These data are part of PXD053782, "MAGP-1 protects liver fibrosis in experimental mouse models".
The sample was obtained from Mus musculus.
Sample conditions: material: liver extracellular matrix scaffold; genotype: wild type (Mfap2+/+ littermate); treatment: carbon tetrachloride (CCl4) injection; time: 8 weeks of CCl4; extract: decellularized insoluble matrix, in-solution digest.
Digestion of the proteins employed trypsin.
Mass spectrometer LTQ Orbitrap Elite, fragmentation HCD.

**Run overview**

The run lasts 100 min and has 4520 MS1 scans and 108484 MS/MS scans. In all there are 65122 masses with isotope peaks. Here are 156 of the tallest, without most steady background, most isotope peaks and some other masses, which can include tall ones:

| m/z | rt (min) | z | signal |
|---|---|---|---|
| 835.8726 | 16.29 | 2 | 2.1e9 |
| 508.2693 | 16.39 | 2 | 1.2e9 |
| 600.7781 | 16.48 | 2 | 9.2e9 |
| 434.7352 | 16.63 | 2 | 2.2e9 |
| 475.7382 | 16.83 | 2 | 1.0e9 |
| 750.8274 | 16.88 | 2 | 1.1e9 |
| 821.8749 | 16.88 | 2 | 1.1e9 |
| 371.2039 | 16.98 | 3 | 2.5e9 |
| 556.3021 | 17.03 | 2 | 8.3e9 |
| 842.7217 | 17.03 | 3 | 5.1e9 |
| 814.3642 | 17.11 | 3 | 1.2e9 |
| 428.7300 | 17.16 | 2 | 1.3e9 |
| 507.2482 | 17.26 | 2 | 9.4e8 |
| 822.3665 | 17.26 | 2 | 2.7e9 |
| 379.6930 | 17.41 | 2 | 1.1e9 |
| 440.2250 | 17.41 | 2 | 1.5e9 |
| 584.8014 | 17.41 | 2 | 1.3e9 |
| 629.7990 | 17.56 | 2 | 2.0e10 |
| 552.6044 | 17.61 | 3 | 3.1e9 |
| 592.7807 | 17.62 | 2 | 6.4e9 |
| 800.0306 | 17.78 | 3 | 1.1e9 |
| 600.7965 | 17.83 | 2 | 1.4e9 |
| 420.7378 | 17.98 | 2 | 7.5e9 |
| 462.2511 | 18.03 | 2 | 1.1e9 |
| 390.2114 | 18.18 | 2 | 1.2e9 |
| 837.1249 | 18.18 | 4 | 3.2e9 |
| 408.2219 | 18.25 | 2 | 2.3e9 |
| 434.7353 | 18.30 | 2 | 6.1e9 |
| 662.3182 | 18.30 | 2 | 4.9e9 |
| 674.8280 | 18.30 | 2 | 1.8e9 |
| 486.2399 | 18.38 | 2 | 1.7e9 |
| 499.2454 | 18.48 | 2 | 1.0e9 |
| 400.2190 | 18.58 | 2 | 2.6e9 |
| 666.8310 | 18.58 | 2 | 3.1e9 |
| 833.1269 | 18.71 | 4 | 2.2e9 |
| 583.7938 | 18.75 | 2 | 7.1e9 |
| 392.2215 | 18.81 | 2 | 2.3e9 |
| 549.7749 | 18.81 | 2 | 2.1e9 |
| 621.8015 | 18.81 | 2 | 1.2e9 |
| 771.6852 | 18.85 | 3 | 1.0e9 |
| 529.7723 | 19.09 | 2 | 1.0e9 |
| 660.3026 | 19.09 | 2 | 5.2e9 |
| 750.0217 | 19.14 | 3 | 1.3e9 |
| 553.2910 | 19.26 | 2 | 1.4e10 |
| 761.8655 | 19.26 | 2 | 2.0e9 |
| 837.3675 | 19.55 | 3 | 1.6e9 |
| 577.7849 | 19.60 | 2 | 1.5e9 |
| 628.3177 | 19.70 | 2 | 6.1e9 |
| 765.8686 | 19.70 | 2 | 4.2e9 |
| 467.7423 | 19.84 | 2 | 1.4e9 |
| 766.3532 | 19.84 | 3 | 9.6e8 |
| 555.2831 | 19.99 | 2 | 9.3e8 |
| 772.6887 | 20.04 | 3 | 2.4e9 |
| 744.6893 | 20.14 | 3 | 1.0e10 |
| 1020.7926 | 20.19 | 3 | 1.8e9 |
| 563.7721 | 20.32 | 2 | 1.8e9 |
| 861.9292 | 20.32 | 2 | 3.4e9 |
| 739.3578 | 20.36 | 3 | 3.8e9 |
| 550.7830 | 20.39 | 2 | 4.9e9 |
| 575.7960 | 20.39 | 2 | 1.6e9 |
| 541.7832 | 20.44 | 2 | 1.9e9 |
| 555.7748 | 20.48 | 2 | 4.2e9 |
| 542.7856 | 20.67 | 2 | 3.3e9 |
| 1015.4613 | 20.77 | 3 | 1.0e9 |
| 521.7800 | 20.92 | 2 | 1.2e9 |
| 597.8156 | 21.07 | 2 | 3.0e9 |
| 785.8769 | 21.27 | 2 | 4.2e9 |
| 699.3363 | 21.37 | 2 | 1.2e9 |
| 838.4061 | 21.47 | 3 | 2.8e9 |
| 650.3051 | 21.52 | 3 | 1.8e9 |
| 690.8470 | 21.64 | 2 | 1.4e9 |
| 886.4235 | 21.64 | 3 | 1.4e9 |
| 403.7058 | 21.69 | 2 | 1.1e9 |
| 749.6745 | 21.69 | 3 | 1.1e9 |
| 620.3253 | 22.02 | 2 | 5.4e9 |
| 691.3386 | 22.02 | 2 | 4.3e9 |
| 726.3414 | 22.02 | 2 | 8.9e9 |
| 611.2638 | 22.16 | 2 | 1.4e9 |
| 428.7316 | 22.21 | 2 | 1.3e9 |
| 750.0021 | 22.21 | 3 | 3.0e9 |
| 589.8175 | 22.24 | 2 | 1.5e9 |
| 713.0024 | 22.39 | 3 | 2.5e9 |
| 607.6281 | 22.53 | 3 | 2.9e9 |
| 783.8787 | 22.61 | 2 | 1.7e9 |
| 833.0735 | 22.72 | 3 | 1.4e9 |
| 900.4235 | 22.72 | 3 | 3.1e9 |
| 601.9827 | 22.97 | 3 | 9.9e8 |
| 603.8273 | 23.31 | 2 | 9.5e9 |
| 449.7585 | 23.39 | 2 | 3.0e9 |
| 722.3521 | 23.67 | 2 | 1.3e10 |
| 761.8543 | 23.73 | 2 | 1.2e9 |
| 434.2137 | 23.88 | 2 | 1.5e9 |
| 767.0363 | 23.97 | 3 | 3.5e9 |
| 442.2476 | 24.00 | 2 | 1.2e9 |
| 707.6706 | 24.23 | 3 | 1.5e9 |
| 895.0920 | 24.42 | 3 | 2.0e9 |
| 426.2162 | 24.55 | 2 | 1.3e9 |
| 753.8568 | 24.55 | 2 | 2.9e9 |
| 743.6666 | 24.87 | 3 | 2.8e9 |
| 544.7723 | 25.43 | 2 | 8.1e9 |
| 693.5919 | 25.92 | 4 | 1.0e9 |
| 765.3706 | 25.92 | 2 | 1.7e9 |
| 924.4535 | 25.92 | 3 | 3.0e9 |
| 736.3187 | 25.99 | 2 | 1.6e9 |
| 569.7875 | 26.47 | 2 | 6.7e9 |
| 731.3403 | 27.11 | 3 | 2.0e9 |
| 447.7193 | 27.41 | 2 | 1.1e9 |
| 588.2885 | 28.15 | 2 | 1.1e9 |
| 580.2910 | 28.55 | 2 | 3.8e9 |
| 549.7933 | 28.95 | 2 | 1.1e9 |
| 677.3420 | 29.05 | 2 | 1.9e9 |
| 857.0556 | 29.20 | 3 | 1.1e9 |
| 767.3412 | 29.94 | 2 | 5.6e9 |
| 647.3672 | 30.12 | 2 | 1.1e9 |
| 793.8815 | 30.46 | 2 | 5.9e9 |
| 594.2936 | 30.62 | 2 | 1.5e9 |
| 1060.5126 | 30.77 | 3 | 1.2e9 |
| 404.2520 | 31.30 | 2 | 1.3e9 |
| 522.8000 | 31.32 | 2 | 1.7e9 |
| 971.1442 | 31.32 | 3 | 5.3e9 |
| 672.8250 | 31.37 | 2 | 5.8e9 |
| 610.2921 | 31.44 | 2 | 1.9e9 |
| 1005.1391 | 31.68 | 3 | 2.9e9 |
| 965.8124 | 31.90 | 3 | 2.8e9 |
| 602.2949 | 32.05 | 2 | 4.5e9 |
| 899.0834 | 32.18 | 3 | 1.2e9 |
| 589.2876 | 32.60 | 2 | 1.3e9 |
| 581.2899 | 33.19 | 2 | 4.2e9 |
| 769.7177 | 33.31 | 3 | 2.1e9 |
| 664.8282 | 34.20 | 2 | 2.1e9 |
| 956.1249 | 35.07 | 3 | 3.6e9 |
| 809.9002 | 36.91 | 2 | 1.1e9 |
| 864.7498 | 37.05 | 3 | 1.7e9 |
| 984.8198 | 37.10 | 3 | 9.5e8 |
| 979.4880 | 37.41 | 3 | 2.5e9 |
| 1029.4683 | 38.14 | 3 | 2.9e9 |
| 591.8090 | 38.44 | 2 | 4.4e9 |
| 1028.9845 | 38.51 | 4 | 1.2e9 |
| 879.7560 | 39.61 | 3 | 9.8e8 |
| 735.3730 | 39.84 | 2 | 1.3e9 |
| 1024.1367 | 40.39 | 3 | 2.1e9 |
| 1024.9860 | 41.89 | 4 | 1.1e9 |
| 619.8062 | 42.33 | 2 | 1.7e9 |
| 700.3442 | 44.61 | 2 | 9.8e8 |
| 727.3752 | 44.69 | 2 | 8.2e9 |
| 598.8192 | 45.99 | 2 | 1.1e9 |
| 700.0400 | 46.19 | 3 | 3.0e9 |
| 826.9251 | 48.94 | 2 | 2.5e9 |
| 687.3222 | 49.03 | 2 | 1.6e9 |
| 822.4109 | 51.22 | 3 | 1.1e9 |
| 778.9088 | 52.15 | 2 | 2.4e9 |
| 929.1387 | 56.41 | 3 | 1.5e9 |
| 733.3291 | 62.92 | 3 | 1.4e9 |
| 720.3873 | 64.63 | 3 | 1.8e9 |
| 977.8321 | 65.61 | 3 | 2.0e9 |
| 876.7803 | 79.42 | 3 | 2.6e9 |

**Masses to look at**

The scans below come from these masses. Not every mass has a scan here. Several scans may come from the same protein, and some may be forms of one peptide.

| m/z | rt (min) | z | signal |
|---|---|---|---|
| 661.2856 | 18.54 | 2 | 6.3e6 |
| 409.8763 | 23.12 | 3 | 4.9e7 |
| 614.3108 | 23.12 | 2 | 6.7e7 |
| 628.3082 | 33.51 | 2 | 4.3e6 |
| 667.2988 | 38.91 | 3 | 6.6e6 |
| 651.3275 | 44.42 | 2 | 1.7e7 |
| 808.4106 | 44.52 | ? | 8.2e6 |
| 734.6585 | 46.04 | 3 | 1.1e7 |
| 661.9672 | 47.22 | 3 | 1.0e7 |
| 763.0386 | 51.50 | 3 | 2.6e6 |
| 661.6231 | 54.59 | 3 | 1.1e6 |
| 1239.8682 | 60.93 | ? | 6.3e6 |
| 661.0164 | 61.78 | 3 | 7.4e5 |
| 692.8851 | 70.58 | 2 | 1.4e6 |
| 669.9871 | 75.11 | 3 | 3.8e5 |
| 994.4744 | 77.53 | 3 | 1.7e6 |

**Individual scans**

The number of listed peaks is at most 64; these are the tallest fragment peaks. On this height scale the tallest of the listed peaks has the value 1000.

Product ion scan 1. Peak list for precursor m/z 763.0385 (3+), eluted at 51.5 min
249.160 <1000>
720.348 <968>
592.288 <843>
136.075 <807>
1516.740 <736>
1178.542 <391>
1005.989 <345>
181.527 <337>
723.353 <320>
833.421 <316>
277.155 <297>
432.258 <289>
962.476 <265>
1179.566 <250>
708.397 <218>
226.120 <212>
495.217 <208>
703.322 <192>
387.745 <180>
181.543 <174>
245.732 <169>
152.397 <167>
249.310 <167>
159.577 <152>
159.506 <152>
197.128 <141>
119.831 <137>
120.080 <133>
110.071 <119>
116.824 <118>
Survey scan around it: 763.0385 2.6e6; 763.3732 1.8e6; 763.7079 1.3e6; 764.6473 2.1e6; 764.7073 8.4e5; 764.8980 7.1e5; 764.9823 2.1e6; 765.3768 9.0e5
ID: LYLEDHPQLSEEIQC(+57.02)SVAR (90%)
Source protein: WD repeat- and FYVE domain-containing protein 4 (Wdfy4, E9Q2M9)
Interpreted peaks:
immonium H: 110.071
immonium Y: 136.075
internal PQ: 226.120
a2: 249.160
b2: 277.155
y4: 432.258
internal LEDH: 495.217
y5: 592.288
y6-NH3: 703.322
y6: 720.348
y7: 833.421
y8: 962.476
y17 2+: 1005.989
y10: 1178.542
b10-NH3: 1179.566
y13: 1516.740

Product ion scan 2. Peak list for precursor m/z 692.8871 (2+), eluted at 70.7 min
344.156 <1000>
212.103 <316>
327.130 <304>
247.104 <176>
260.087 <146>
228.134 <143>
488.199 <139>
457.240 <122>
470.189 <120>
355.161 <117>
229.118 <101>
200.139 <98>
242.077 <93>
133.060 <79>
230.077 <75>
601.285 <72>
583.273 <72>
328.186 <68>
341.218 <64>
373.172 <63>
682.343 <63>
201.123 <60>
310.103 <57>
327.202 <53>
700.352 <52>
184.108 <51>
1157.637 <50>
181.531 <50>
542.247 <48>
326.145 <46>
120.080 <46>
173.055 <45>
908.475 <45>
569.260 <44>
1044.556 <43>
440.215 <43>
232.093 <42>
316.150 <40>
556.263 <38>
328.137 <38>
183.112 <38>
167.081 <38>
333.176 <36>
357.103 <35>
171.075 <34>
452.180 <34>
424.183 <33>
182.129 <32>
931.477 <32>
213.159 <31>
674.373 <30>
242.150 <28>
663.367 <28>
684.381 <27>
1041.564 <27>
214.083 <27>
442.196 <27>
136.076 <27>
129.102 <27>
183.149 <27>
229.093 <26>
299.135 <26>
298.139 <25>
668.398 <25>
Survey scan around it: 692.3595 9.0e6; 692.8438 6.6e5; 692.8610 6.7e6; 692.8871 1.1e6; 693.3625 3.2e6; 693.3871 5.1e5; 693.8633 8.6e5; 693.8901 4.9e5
ID: QVILQELLDGEK (90%)
Source protein: WD repeat- and FYVE domain-containing protein 4 (Wdfy4, E9Q2M9)
Interpreted peaks:
y1-H2O: 129.102
a2: 200.139
b2: 228.134
y3-NH3: 316.150
y3: 333.176
b3: 341.218
y6: 674.373
y8: 931.477
y9: 1044.556
y10: 1157.637

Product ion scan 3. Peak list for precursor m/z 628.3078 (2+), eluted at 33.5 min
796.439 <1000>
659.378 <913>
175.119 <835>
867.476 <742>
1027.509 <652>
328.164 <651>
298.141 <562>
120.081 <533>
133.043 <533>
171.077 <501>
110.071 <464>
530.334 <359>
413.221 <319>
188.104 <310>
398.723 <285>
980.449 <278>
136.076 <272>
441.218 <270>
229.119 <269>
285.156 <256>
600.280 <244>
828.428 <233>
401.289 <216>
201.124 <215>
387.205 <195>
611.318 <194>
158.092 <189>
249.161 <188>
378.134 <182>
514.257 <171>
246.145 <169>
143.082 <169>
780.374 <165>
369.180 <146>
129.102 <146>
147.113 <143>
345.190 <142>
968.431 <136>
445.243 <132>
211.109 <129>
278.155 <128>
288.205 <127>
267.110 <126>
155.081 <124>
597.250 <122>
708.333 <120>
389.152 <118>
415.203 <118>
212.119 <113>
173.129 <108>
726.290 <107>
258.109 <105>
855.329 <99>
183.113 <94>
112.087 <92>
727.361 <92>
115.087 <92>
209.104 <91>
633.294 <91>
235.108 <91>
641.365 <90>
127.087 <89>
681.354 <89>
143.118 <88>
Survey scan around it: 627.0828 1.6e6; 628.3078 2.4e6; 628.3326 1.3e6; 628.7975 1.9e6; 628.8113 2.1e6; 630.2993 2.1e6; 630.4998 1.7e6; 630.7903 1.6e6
ID: (+27.99)-TVC(+57.02)AHEELLR (85%) or none of these (15%)
Source protein: Microfibrillar-associated protein 2 (Mfap2, P55002)
Interpreted peaks:
immonium H: 110.071
immonium R-NH3: 112.087
immonium C(cam): 133.043
y1-NH3: 158.092
y1: 175.119
a2: 201.124
internal AH: 209.104
b2-H2O: 211.109
b2: 229.119
internal HE: 267.110
y2: 288.205
b3: 389.152
y6 2+: 398.723
y3: 401.289
y8 2+: 514.257
y4: 530.334
b5: 597.250
y5-H2O: 641.365
y5: 659.378
b6: 726.290
y6: 796.439
b7: 855.329
y7: 867.476
b8: 968.431
y8: 1027.509

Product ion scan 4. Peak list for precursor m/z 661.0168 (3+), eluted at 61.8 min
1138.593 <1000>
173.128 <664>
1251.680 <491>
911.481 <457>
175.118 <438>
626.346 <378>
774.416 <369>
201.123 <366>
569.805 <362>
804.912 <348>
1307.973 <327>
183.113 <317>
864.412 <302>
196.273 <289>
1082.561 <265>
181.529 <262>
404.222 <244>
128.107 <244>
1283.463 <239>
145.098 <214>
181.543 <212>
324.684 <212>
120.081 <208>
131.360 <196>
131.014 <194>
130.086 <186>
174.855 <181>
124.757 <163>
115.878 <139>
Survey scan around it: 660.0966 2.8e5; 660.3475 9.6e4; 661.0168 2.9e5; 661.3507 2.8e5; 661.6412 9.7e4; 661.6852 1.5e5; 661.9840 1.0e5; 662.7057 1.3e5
ID: VTTADELLGGLHEQLTQR (90%)
Source protein: A-kinase anchor protein 9 (Akap9, Q70FJ1)
Interpreted peaks:
a2: 173.128
y1: 175.118
b2-H2O: 183.113
b2: 201.123
y3: 404.222
y10 2+: 569.805
y11 2+: 626.346
y6: 774.416
y14 2+: 804.912
y7: 911.481
y10: 1138.593
y11: 1251.680

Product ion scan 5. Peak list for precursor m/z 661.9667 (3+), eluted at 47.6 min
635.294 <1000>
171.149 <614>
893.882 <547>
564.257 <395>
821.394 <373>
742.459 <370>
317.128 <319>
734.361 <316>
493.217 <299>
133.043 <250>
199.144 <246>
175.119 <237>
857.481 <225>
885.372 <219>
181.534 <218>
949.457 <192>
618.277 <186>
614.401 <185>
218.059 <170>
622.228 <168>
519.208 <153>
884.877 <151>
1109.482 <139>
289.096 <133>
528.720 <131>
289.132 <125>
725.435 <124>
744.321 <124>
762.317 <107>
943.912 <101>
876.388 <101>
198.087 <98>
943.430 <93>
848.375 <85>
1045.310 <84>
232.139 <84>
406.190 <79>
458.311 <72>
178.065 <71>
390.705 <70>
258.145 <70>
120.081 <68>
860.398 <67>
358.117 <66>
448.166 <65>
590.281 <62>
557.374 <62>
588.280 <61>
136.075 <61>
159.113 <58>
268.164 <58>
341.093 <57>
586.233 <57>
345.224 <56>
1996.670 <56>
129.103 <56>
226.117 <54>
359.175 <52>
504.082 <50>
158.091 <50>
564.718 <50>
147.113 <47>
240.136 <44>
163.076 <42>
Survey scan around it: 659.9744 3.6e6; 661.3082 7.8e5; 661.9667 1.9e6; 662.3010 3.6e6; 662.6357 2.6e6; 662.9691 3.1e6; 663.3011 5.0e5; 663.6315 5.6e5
ID: C(+57.02)GVMAVSGLC(+57.02)QSVAASC(+57.02)AR (99%)
Source protein: Microfibrillar-associated protein 2 (Mfap2, P55002)
Interpreted peaks:
a1: 133.043
y1-NH3: 158.091
y1: 175.119
b2: 218.059
internal AVS-H2O: 240.136
internal AVS: 258.145
internal C(+57.02)Q: 289.096
a3: 289.132
b3: 317.128
y7-NH3 2+: 359.175
y3: 406.190
b4: 448.166
y4: 493.217
b5: 519.208
y5: 564.257
a6: 590.281
b6: 618.277
y6: 635.294
y7: 734.361
b8-H2O: 744.321
b8: 762.317
y8: 821.394
y9: 949.457
y10: 1109.482

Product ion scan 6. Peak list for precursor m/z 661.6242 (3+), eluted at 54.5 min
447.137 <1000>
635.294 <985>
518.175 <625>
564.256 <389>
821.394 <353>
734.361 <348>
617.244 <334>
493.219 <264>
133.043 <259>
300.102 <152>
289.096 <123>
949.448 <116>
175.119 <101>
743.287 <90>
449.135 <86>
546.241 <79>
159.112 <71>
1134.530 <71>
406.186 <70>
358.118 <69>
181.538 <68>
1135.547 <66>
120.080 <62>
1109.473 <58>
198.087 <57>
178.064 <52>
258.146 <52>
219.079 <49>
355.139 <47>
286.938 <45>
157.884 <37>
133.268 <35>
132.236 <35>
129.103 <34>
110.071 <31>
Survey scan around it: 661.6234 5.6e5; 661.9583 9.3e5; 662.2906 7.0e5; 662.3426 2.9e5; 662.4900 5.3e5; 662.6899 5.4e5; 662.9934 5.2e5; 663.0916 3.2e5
Compared with scan 5, this peptide measures about 1.03 Da lighter. Shared peaks include scan 5's y3, y4, y5, y6, y7, y8, y9 and y10. Moved by the same mass: that scan's b4 to 447.137, b5 to 518.175, b6 to 617.244.
ID: C(+39.99)GVM(+15.99)AVSGLC(+57.02)QSVAASC(+57.02)AR (70%) or none of these (30%)
Source protein: Microfibrillar-associated protein 2 (Mfap2, P55002), if the peptide is right
Interpreted peaks:
immonium C(cam): 133.043
y1: 175.119
internal M(+15.99)A: 219.079
internal AVS: 258.146
internal C(+57.02)Q: 289.096
b3: 300.102
y3: 406.186
b4: 447.137
y4: 493.219
b5: 518.175
y5-H2O: 546.241
y5: 564.256
b6: 617.244
y6: 635.294
y7: 734.361
b8-H2O: 743.287
y8: 821.394
y9: 949.448
y10: 1109.473

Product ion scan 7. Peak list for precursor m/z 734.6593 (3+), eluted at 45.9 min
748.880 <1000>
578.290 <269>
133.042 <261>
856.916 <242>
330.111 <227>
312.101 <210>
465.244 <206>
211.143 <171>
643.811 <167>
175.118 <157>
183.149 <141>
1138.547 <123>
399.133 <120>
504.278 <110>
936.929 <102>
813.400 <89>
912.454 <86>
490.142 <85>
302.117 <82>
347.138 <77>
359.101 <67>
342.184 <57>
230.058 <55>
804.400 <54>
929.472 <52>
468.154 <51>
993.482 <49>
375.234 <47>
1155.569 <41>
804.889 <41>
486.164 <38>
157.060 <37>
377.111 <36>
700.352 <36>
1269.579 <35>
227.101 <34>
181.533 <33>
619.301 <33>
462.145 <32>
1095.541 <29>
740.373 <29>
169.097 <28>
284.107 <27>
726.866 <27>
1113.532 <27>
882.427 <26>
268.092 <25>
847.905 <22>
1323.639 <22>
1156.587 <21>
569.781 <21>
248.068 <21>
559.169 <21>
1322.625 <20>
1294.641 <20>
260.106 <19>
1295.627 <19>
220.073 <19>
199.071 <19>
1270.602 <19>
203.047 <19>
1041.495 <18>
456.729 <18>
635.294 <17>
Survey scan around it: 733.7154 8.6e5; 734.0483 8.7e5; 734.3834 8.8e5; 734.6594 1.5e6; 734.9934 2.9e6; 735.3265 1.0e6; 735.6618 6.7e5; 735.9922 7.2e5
ID: C(+39.99)SVC(+57.02)SEPIMPEPGRDETVR (70%) or none of these (30%)
Source protein: Zyxin (Zyx, Q62523), if the peptide is right
Interpreted peaks:
immonium C(cam): 133.042
y1: 175.118
internal PI-CO: 183.149
a2: 203.047
internal PI: 211.143
internal C(+57.02)S-CO: 220.073
internal EP: 227.101
internal C(+57.02)S-H2O: 230.058
internal C(+57.02)S: 248.068
internal VC(+57.02): 260.106
a3: 302.117
b3-H2O: 312.101
b3: 330.111
internal PIM: 342.184
internal SVC(+57.02): 347.138
internal C(+57.02)SE-H2O: 359.101
y3: 375.234
internal C(+57.02)SE: 377.111
y8-NH3 2+: 456.729
a4: 462.145
y8 2+: 465.244
b4: 490.142
y4: 504.278
b5-H2O: 559.169
y10-NH3 2+: 569.781
y10 2+: 578.290
y5: 619.301
y11-NH3 2+: 635.294
y11 2+: 643.811
y12 2+: 700.352
y13-NH3 2+: 740.373
y13 2+: 748.880
y14-H2O 2+: 804.400
y14-NH3 2+: 804.889
y14 2+: 813.400
y15-H2O 2+: 847.905
y15 2+: 856.916
y8-NH3: 912.454
y8: 929.472
y16 2+: 936.929
y9-NH3: 1041.495
y10-NH3: 1138.547
y10: 1155.569
y11-NH3: 1269.579

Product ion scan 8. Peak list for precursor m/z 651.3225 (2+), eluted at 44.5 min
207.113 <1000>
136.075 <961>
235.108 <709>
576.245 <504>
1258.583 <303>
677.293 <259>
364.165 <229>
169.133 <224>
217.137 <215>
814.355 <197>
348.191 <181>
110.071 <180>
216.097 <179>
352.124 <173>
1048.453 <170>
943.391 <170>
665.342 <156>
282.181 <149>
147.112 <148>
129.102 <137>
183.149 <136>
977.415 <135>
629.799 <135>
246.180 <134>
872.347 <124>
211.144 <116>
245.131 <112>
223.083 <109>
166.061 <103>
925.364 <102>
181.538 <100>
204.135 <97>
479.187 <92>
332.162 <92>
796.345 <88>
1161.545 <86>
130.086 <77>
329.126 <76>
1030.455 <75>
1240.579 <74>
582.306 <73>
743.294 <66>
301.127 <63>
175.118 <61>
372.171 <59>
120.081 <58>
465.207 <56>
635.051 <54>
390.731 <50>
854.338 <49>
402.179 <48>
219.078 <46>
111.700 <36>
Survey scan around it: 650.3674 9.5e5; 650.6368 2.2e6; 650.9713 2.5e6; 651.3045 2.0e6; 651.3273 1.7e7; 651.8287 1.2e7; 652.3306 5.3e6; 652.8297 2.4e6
ID: (+27.99)-HGEIDYEAIVK (85%) or none of these (15%)
Source protein: 26S proteasome regulatory subunit 10B (Psmc6, P62334)
Interpreted peaks:
immonium H: 110.071
y1-H2O: 129.102
y1-NH3: 130.086
immonium Y: 136.075
y1: 147.112
b1: 166.061
b2: 223.083
y2: 246.180
b3: 352.124
b4: 465.207
b6: 743.294
b7-H2O: 854.338
b7: 872.347
b8-H2O: 925.364
b8: 943.391

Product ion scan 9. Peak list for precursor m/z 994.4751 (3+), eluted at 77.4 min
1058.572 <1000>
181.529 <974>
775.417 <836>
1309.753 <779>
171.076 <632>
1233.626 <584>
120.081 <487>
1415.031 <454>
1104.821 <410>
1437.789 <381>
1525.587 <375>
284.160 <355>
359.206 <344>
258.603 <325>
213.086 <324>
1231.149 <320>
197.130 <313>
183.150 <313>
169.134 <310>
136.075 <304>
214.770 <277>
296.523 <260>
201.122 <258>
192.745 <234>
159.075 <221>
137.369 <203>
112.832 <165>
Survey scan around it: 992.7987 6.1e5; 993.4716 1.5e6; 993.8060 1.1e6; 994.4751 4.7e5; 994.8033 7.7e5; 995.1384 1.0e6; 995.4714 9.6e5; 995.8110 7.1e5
ID: unassigned

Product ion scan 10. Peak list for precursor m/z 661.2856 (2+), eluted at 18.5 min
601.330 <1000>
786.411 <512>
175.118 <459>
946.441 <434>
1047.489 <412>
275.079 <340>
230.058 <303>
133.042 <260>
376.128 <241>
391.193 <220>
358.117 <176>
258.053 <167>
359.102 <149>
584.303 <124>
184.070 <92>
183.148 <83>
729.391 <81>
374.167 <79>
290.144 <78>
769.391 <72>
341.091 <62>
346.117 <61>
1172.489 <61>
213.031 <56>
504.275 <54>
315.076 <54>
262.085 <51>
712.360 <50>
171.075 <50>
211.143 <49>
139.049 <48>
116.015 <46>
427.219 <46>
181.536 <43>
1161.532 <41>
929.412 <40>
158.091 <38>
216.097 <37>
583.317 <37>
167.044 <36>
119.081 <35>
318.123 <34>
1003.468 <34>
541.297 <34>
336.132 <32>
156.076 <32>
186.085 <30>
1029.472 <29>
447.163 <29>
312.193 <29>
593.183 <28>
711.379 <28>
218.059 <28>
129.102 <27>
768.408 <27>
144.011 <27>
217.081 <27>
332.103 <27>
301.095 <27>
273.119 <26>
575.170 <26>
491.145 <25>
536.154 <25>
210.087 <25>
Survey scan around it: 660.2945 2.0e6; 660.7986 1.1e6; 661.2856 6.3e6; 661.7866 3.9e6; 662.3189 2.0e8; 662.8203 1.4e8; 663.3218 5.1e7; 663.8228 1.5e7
ID: C(+57.02)NTC(+57.02)GQPITDR (99%)
Source protein: Zyxin (Zyx, Q62523)
Interpreted peaks:
a1: 133.042
y1-NH3: 158.091
y1: 175.118
internal PI-CO: 183.148
internal GQ: 186.085
internal PI: 211.143
internal NT: 216.097
internal TD: 217.081
internal C(+57.02)G: 218.059
b2-NH3: 258.053
internal TC(+57.02): 262.085
y2-NH3: 273.119
b2: 275.079
y2: 290.144
internal PIT: 312.193
internal C(+57.02)GQ: 346.117
b3-H2O: 358.117
b3-NH3: 359.102
y3-NH3: 374.167
b3: 376.128
y3: 391.193
internal PITD: 427.219
internal TC(+57.02)GQ: 447.163
y4: 504.275
b4: 536.154
b5-H2O: 575.170
y5-H2O: 583.317
y5-NH3: 584.303
b5: 593.183
y5: 601.330
y6-H2O: 711.379
y6-NH3: 712.360
y6: 729.391
y7-H2O: 768.408
y7-NH3: 769.391
y7: 786.411
y8-NH3: 929.412
y8: 946.441
y9-H2O: 1029.472
y9: 1047.489
y10: 1161.532

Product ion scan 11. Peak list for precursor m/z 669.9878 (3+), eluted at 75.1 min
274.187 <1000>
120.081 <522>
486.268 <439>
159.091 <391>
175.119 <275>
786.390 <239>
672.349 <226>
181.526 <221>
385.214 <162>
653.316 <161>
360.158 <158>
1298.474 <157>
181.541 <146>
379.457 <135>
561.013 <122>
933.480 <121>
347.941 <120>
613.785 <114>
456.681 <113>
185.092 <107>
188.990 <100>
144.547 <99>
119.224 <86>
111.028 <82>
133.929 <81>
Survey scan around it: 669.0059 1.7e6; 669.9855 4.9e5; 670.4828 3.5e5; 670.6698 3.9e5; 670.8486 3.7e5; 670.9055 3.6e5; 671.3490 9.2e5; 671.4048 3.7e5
ID: SPLSPFDTETFNWPDVR (90%)
Source protein: Pleckstrin homology domain-containing family G member 3 (Plekhg3, Q4VAC9)
Interpreted peaks:
immonium F: 120.081
immonium W: 159.091
y1: 175.119
b2: 185.092
y2: 274.187
internal PFD: 360.158
b4: 385.214
y4: 486.268
y5: 672.349
y6: 786.390

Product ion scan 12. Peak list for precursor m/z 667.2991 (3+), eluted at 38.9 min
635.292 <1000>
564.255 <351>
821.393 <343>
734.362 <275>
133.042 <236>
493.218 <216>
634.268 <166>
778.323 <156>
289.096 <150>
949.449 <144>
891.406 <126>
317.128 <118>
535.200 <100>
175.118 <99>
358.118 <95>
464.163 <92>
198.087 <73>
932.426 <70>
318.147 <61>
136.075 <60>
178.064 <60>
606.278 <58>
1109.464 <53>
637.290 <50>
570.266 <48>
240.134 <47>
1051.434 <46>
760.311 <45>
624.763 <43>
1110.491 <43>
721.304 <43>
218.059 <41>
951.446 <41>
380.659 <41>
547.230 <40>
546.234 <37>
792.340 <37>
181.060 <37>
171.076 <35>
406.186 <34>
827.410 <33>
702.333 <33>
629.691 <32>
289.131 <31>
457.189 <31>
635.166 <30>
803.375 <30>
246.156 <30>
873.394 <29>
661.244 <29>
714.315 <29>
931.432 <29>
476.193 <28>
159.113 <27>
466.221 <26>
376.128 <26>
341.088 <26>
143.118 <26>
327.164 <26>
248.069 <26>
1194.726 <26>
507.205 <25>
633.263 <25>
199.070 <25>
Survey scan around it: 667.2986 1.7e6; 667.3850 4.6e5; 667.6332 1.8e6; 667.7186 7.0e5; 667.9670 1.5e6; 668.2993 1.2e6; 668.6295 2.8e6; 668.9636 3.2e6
Relative to scan 5, the neutral mass is about 16.00 Da heavier. Shared peaks include scan 5's y1, y3, y4, y5, y6, y7, y8 and y9. Moved by the same mass: scan 5's b4 to 464.163, b5 to 535.200, b6 to 634.268, b8 to 778.323.
ID: C(+57.02)GVM(+15.99)AVSGLC(+57.02)QSVAASC(+57.02)AR (99%)
Source protein: Microfibrillar-associated protein 2 (Mfap2, P55002)
Interpreted peaks:
a1: 133.042
y1: 175.118
b2: 218.059
y2: 246.156
internal SC(+57.02): 248.069
internal C(+57.02)Q: 289.096
a3: 289.131
b3: 317.128
y6 2+: 318.147
internal C(+57.02)QS-H2O: 358.118
internal C(+57.02)QS: 376.128
y3: 406.186
b4: 464.163
y9-H2O 2+: 466.221
y4-NH3: 476.193
y4: 493.218
a5: 507.205
b5: 535.200
y10-H2O 2+: 546.234
y5-NH3: 547.230
y5: 564.255
b6-CH4SO: 570.266
a6: 606.278
b6: 634.268
y6: 635.292
b7: 721.304
y7: 734.362
b8-H2O: 760.311
b8: 778.323
y8-H2O: 803.375
y8: 821.393
b9-CH4SO: 827.410
b9-H2O: 873.394
b9: 891.406
y9-H2O: 931.432
y9-NH3: 932.426
y9: 949.449
b10: 1051.434

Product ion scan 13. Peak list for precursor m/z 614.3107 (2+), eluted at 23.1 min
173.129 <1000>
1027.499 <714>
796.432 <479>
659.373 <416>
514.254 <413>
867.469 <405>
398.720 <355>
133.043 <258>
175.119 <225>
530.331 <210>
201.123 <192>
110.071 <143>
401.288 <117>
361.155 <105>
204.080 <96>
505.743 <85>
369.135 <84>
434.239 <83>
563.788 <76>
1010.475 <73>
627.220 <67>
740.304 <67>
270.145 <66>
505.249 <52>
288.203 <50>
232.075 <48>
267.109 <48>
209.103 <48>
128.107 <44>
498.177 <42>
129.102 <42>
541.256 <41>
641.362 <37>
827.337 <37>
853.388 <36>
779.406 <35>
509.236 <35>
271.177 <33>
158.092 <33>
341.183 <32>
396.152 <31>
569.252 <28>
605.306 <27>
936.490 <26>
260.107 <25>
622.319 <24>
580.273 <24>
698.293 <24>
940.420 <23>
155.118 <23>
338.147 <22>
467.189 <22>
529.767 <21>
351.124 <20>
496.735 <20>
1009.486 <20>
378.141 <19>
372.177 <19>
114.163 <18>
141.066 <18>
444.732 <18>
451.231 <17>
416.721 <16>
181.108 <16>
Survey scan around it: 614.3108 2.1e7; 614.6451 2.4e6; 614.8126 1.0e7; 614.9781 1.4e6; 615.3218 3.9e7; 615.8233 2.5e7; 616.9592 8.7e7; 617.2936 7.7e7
Against scan 3, this peptide measures about 27.99 Da lighter. Shared peaks include scan 3's y3, y4, y5, y6, y6 2+, y7, y8 and y8 2+. Shifted by that mass: that scan's b2 to 201.123, b3 to 361.155, b5 to 569.252, b6 to 698.293, b7 to 827.337.
ID: TVC(+57.02)AHEELLR (99%)
Source protein: Microfibrillar-associated protein 2 (Mfap2, P55002)
Interpreted peaks:
immonium H: 110.071
immonium C(cam): 133.043
y1-NH3: 158.092
a2: 173.129
y1: 175.119
internal AH-CO: 181.108
b2: 201.123
internal C(+57.02)A-CO: 204.080
internal AH: 209.103
internal C(+57.02)A: 232.075
internal VC(+57.02): 260.107
internal HE: 267.109
y2-NH3: 271.177
y2: 288.203
internal AHE: 338.147
b3: 361.155
internal C(+57.02)AH: 369.135
internal EEL: 372.177
internal HEE-H2O: 378.141
internal HEE: 396.152
y6 2+: 398.720
y3: 401.288
y7 2+: 434.239
internal AHEE: 467.189
internal C(+57.02)AHE: 498.177
y8-H2O 2+: 505.249
y8-NH3 2+: 505.743
internal HEEL: 509.236
y8 2+: 514.254
y4: 530.331
a5: 541.256
y9 2+: 563.788
b5: 569.252
precursor-H2O 2+: 605.306
y5-H2O: 641.362
y5: 659.373
b6: 698.293
y6-NH3: 779.406
y6: 796.432
b7: 827.337
y7: 867.469
b8: 940.420
y8-H2O: 1009.486
y8-NH3: 1010.475
y8: 1027.499

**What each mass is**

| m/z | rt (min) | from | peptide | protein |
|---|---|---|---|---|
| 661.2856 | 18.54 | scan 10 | C(+57.02)NTC(+57.02)GQPITDR | Zyx |
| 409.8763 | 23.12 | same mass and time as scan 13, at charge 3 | TVC(+57.02)AHEELLR | Mfap2 |
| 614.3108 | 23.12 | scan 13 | TVC(+57.02)AHEELLR | Mfap2 |
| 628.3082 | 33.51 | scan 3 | (+27.99)-TVC(+57.02)AHEELLR | Mfap2 |
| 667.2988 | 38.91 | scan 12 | C(+57.02)GVM(+15.99)AVSGLC(+57.02)QSVAASC(+57.02)AR | Mfap2 |
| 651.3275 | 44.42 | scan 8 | (+27.99)-HGEIDYEAIVK | Psmc6 |
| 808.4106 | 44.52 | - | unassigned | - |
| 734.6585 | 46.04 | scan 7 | C(+39.99)SVC(+57.02)SEPIMPEPGRDETVR (uncertain) | Zyx, if the peptide is right |
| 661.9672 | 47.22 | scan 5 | C(+57.02)GVMAVSGLC(+57.02)QSVAASC(+57.02)AR | Mfap2 |
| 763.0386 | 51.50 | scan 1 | LYLEDHPQLSEEIQC(+57.02)SVAR | Wdfy4 |
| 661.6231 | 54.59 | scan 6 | C(+39.99)GVM(+15.99)AVSGLC(+57.02)QSVAASC(+57.02)AR (uncertain) | Mfap2, if the peptide is right |
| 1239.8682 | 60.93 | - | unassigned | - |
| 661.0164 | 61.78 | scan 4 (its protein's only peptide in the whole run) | VTTADELLGGLHEQLTQR | Akap9 (rests on one peptide) |
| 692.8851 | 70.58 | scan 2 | QVILQELLDGEK | Wdfy4 |
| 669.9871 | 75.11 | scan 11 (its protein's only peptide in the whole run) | SPLSPFDTETFNWPDVR | Plekhg3 (rests on one peptide) |
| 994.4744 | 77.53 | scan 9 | unassigned | - |

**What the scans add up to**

- Scans 1 and 2: 2 peptides of WD repeat- and FYVE domain-containing protein 4 (Wdfy4, E9Q2M9). These scans cover residues 843-861 and 2376-2387 of its 3183 residues.
- Scans 3, 5, 12 and 13: 2 peptides of Microfibrillar-associated protein 2 (Mfap2, P55002). These scans cover residues 140-149 and 160-178 of its 183 residues. Scan 6 may belong here too.